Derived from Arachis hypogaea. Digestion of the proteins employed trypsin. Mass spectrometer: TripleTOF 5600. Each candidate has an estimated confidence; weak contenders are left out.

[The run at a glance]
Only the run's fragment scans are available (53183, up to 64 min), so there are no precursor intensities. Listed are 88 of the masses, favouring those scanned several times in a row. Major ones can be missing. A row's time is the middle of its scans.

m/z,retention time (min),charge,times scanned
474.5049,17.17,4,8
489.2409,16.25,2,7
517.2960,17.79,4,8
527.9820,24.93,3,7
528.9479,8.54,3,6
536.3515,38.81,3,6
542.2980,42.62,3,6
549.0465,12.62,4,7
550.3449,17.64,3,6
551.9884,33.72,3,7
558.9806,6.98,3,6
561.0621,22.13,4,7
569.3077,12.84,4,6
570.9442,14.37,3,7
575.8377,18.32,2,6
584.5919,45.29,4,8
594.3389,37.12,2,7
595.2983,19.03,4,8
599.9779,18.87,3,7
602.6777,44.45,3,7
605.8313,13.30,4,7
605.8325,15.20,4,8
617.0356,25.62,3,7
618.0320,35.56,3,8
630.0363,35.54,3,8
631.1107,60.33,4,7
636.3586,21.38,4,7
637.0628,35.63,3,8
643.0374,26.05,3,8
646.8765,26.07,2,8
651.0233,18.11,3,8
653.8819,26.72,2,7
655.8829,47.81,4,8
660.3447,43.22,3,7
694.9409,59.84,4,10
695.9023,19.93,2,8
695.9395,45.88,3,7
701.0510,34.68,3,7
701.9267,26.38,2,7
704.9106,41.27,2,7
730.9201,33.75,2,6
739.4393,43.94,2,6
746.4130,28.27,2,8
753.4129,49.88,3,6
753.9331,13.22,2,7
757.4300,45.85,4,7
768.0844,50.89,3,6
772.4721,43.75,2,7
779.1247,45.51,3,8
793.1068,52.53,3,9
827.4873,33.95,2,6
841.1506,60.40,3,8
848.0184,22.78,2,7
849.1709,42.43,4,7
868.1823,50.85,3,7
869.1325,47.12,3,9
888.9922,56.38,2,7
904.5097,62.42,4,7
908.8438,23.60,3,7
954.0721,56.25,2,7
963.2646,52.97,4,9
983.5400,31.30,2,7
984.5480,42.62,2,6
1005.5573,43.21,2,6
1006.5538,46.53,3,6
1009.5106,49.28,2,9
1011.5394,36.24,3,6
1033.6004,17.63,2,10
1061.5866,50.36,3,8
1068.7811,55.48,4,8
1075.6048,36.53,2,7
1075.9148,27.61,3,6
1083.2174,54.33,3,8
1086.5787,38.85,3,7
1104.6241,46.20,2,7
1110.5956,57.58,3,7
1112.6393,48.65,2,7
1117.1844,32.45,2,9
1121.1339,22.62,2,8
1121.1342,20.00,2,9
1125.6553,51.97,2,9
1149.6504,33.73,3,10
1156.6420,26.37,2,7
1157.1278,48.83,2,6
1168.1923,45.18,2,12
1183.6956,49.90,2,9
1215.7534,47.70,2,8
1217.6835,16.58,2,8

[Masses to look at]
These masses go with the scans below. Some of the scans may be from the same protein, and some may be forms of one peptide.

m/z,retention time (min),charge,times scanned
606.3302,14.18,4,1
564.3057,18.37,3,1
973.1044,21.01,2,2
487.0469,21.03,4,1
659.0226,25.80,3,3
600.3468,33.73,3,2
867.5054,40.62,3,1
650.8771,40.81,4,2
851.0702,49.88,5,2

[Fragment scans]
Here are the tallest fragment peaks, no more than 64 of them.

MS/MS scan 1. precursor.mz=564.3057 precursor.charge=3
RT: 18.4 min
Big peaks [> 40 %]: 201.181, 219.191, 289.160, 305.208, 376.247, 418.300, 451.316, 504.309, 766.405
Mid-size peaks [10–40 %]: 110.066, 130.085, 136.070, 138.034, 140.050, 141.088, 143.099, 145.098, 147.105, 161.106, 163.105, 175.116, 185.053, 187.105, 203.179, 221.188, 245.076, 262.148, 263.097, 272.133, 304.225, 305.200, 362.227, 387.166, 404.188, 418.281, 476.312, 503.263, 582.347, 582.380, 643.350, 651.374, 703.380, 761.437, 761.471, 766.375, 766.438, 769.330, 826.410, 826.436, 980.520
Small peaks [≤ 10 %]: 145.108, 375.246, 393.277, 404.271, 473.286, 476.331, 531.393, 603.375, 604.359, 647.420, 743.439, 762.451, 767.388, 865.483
Assigned peaks: b1 = 376.25, y1 = 451.32, a2 = 476.31, b2 = 504.31, b3 = 651.37, b4 = 766.41, y4 = 826.44, b5 = 865.48
Candidate peptides:
* [iTRAQ8plex]-AQFDVDEMK[iTRAQ8plex] (confidence 0.99)
Protein: a variant or close relative of Acyl-coenzyme A oxidase (Ahy_A01g002915, A0A445ES50)

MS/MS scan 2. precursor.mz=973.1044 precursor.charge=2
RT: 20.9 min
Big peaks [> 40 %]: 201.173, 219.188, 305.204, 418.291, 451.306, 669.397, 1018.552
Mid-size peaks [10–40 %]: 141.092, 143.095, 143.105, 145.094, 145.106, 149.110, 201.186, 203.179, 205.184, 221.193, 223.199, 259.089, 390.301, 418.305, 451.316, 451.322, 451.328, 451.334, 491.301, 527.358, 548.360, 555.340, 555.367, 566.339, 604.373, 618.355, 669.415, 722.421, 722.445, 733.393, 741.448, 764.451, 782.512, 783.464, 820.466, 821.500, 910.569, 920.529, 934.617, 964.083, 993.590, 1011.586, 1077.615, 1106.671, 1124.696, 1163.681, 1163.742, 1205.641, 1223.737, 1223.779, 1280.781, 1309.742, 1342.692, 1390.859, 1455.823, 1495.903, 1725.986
Assigned peaks: a1 = 390.30, b1 = 418.29, y1 = 451.32, a2 = 527.36, y2 = 566.34, b3 = 669.40, y4 = 722.45, y12^2+ = 764.45, y5 = 821.50, p-18^2+ = 964.08, b7-18 = 993.59, b7 = 1011.59, y8 = 1106.67, y9 = 1163.68, b9 = 1223.74, b10 = 1280.78
Candidate peptides:
* [iTRAQ8plex]-IHNIGATLVGVDK[iTRAQ8plex] (confidence 0.99)
Protein: NADH dehydrogenase [ubiquinone] 1 alpha subcomplex subunit 12 (Ahy_B04g070028, A0A444ZEB4)

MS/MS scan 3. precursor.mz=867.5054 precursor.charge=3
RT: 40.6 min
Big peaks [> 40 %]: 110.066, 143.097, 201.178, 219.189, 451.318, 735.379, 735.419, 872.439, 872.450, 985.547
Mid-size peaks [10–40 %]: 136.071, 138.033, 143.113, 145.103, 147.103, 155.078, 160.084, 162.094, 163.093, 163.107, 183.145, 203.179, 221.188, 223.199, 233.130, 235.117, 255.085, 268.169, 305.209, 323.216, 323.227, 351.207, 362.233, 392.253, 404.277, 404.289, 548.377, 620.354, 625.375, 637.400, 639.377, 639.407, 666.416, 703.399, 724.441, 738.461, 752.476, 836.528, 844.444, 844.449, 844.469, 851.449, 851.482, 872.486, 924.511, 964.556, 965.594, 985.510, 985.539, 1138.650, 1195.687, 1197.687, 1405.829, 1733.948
Assigned peaks: y1 = 451.32, b3 = 620.35, y3 = 639.38, y11^2+ = 703.40, b4 = 735.38, y4 = 752.48, a5 = 844.44, b5 = 872.44, y6 = 924.51, b6 = 985.54, y8 = 1138.65, y11 = 1405.83, b14 = 1733.95
Candidate peptides:
* [iTRAQ8plex]-SLDDHLPLPGITIGDIGMK[iTRAQ8plex] (confidence 0.99)
Protein: Acyl-coenzyme A oxidase (Ahy_A01g002915, A0A445ES50)

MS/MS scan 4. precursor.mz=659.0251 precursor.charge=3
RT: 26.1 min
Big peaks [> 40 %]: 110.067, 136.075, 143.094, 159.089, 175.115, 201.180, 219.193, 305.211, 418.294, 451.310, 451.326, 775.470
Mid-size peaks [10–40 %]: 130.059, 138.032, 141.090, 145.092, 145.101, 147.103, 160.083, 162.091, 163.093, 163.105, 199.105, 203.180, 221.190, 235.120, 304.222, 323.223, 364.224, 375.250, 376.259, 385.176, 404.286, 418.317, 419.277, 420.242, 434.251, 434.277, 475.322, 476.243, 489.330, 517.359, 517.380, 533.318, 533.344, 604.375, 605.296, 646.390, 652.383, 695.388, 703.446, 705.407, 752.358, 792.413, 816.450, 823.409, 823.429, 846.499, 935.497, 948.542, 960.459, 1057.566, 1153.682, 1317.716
Assigned peaks: intact tag = 305.21, b1 = 418.29, y4 = 476.24, b2 = 517.36, y5 = 605.30, b3 = 703.45, y6 = 752.36, y7 = 823.41, y8 = 960.46
Candidate peptides:
* [iTRAQ8plex]-IVWAGSPHAFEVSDR (confidence 0.90)
Protein: Acyl-coenzyme A oxidase (Ahy_A01g002915, A0A445ES50)

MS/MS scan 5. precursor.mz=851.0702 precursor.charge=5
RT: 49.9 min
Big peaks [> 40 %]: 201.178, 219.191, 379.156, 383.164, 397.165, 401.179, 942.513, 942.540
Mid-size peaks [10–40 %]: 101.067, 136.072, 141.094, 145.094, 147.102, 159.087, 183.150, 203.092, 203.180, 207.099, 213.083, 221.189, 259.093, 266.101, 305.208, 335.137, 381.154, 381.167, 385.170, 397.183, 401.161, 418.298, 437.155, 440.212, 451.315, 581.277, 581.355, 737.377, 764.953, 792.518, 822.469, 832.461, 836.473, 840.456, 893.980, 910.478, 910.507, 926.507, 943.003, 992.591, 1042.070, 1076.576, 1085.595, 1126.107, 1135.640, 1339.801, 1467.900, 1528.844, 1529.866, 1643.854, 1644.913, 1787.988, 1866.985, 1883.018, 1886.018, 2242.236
Assigned peaks: b1 = 418.30, internal-DPLN = 440.21, y1 = 451.32, b2 = 581.36, y11^2+ = 836.47, y12^2+ = 893.98, b5 = 910.48, y13^2+ = 942.51, b12^2+ = 1042.07, b13-18^2+ = 1076.58, b14-18^2+ = 1126.11, b7 = 1528.84, b23-17^2+ = 1643.85, y13-17 = 1866.99
Candidate peptides:
* [iTRAQ8plex]-LYEEAWK[iTRAQ8plex]DPLNDSVVPDGFQEYVRPMLK[iTRAQ8plex] (confidence 0.90)
Protein: Acyl-coenzyme A oxidase (Ahy_A01g002915, A0A445ES50)

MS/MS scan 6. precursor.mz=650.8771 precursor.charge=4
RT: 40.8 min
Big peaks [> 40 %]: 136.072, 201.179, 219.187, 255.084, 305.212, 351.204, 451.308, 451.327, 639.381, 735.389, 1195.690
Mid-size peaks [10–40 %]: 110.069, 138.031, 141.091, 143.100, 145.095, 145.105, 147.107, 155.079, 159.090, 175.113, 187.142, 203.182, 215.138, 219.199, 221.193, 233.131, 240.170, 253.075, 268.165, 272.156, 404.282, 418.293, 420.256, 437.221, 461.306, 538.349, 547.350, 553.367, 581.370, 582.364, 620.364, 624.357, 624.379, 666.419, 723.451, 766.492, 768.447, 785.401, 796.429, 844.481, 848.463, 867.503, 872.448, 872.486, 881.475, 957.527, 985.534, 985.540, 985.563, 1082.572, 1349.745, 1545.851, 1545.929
The same neutral mass as scan 3, at another charge and at about the same time. Shared peaks include that scan's b3, b4, b5, b6, y1 and y3.
Assigned peaks: Imm-H = 110.07, y1 = 451.33, y2 = 582.36, b3 = 620.36, y3 = 639.38, b4 = 735.39, y5 = 867.50, b5 = 872.45, b6 = 985.53, b7 = 1082.57, b8 = 1195.69, b10 = 1349.75, b12-18 = 1545.85
Candidate peptides:
* [iTRAQ8plex]-SLDDHLPLPGITIGDIGMK[iTRAQ8plex] (confidence 0.99)
Protein: Acyl-coenzyme A oxidase (Ahy_A01g002915, A0A445ES50)

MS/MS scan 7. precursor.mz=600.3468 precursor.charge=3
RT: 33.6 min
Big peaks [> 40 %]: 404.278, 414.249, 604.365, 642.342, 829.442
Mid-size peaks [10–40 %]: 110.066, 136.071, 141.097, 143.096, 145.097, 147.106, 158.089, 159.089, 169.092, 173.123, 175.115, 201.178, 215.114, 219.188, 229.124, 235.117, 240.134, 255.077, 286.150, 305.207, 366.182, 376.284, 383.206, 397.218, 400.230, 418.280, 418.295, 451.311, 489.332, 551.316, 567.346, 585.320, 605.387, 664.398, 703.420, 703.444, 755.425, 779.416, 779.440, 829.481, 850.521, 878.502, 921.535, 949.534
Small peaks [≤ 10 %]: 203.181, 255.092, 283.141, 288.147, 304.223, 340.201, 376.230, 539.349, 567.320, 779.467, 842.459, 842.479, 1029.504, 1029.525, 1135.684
Assigned peaks: internal-PAA = 240.13, y4-17 = 397.22, y4 = 414.25, b1 = 418.30, b2 = 489.33, b3 = 604.37, y6 = 664.40, b4 = 703.42, y7 = 779.42, y8 = 878.50, b6 = 921.54, y9 = 949.53
Candidate peptides:
* [iTRAQ8plex]-IADVFAVDIHPAAR (confidence 0.99)
Protein: serine O-acetyltransferase (Ahy_A02g009772, A0A445EIA0)

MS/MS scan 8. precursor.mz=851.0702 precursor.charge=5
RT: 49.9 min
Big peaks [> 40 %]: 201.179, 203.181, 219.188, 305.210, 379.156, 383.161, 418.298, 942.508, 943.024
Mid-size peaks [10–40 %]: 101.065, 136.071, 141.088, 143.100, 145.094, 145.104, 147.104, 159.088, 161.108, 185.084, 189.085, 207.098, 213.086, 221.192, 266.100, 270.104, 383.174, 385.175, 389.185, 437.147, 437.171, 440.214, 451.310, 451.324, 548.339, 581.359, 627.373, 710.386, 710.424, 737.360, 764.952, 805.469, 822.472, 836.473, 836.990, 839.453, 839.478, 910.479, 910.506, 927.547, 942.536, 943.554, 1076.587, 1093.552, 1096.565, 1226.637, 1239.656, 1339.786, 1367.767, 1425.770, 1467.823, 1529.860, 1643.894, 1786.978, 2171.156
The same precursor as scan 5 and at about the same time. The peaks in common include scan 5's b1, b2, b5, y1, y11^2+ and y13^2+.
Assigned peaks: b1 = 418.30, internal-DPLN = 440.21, y1 = 451.32, b2 = 581.36, y11^2+ = 836.47, b4 = 839.45, b5 = 910.48, y13^2+ = 942.51, y16-17^2+ = 1076.59, b6 = 1096.57, y8 = 1339.79, y9 = 1467.82, b8 = 1643.89, y12 = 1786.98
Candidate peptides:
* [iTRAQ8plex]-LYEEAWK[iTRAQ8plex]DPLNDSVVPDGFQEYVRPMLK[iTRAQ8plex] (confidence 0.90)
Protein: Acyl-coenzyme A oxidase (Ahy_A01g002915, A0A445ES50)

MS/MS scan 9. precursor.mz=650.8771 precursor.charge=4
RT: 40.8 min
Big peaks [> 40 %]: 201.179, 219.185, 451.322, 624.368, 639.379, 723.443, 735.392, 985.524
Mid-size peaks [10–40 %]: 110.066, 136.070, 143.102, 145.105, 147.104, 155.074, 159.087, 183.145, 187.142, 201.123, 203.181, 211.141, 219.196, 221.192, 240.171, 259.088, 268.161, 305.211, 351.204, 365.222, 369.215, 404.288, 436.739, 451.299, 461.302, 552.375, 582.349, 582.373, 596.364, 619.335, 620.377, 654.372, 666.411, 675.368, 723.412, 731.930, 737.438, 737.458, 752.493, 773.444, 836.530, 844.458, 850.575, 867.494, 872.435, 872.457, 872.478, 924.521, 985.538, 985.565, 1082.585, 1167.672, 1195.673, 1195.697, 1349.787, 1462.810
Same precursor as scan 6 and at about the same time. The peaks in common include that scan's b5, b6, b7, b8, y1, y2, y3 and y5.
Assigned peaks: intact tag = 305.21, internal-PGIT = 369.22, y1 = 451.32, y2 = 582.35, y3 = 639.38, b10^2+ = 675.37, b4 = 735.39, b12-18^2+ = 773.44, y5 = 867.49, b5 = 872.44, y6 = 924.52, b6 = 985.52, b7 = 1082.59, a8 = 1167.67, b8 = 1195.67, b11 = 1462.81
Candidate peptides:
* [iTRAQ8plex]-SLDDHLPLPGITIGDIGMK[iTRAQ8plex] (confidence 0.99)
Protein: Acyl-coenzyme A oxidase (Ahy_A01g002915, A0A445ES50)

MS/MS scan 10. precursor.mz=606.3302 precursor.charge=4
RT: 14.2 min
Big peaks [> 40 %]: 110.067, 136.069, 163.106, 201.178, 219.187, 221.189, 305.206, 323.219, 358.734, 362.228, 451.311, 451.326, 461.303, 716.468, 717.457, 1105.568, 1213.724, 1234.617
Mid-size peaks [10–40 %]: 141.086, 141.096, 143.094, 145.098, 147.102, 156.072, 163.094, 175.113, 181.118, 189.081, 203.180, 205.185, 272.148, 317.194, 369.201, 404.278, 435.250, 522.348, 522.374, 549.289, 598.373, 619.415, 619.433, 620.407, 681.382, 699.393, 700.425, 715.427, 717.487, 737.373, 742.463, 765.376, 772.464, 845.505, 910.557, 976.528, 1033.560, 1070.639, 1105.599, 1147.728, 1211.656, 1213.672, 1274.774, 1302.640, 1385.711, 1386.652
Assigned peaks: y4^2+ = 358.73, b1 = 404.28, y1 = 451.31, y2 = 522.35, y3 = 619.42, y4 = 716.47, y5 = 845.51, p^2+ = 1211.66
Candidate peptides:
* [iTRAQ8plex]-VAGESM[Oxidation]GHFVLEEPPAK[iTRAQ8plex] (confidence 0.70)
Protein: Uncharacterized protein (DS421_19g655120, A0A6B9V7K2), if the peptide is right

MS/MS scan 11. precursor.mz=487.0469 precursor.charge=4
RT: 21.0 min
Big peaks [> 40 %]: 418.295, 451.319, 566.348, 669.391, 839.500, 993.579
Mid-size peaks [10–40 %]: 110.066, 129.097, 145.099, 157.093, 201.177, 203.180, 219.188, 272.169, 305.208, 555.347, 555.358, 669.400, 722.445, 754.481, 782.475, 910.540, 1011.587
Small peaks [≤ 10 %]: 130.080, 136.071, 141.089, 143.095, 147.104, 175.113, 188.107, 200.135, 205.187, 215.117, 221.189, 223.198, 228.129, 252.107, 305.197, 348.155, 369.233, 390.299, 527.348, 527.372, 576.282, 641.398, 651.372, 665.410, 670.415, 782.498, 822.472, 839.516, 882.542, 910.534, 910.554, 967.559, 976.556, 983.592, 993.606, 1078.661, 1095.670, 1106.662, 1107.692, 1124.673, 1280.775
Same neutral mass as scan 2, in a different charge state and at about the same time. Recurring here: that scan's b1, b3, b7, b10, y1, y2, y4 and y8.
Assigned peaks: internal-HN = 252.11, a1 = 390.30, b1 = 418.30, y1 = 451.32, b2 = 555.36, y2 = 566.35, a3 = 641.40, y3 = 665.41, b3 = 669.40, y4 = 722.45, b4 = 782.48, b5-17 = 822.47, b5 = 839.50, a6 = 882.54, b6 = 910.54, a7 = 983.59, b7-18 = 993.58, b7 = 1011.59, y8 = 1106.66, b8 = 1124.67, b10 = 1280.78
Candidate peptides:
* [iTRAQ8plex]-IHNIGATLVGVDK[iTRAQ8plex] (confidence 0.99)
Protein: NADH dehydrogenase [ubiquinone] 1 alpha subcomplex subunit 12 (Ahy_B04g070028, A0A444ZEB4)

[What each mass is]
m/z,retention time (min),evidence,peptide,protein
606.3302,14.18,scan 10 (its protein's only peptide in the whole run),[iTRAQ8plex]-VAGESM[Oxidation]GHFVLEEPPAK[iTRAQ8plex] (uncertain),"Uncharacterized protein (A0A6B9V7K2), if the peptide is right (rests on one peptide)"
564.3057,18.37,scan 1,[iTRAQ8plex]-AQFDVDEMK[iTRAQ8plex],a variant or close relative of Acyl-coenzyme A oxidase (A0A445ES50)
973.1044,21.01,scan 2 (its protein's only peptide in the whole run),[iTRAQ8plex]-IHNIGATLVGVDK[iTRAQ8plex],NADH dehydrogenase [ubiquinone] 1 alpha subcomplex subunit 12 (A0A444ZEB4) (rests on one peptide)
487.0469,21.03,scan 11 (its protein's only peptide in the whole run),[iTRAQ8plex]-IHNIGATLVGVDK[iTRAQ8plex],NADH dehydrogenase [ubiquinone] 1 alpha subcomplex subunit 12 (A0A444ZEB4) (rests on one peptide)
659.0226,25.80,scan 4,[iTRAQ8plex]-IVWAGSPHAFEVSDR,Acyl-coenzyme A oxidase (A0A445ES50)
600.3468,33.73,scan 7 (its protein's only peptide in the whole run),[iTRAQ8plex]-IADVFAVDIHPAAR,serine O-acetyltransferase (A0A445EIA0) (rests on one peptide)
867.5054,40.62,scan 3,[iTRAQ8plex]-SLDDHLPLPGITIGDIGMK[iTRAQ8plex],Acyl-coenzyme A oxidase (A0A445ES50)
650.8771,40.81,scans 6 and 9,[iTRAQ8plex]-SLDDHLPLPGITIGDIGMK[iTRAQ8plex],Acyl-coenzyme A oxidase (A0A445ES50)
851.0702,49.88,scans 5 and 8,[iTRAQ8plex]-LYEEAWK[iTRAQ8plex]DPLNDSVVPDGFQEYVRPMLK[iTRAQ8plex],Acyl-coenzyme A oxidase (A0A445ES50)

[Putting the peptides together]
- Scans 1, 3, 4, 5, 6, 8 and 9: 4 peptides of Acyl-coenzyme A oxidase (Ahy_A01g002915, A0A445ES50) or of its close relatives.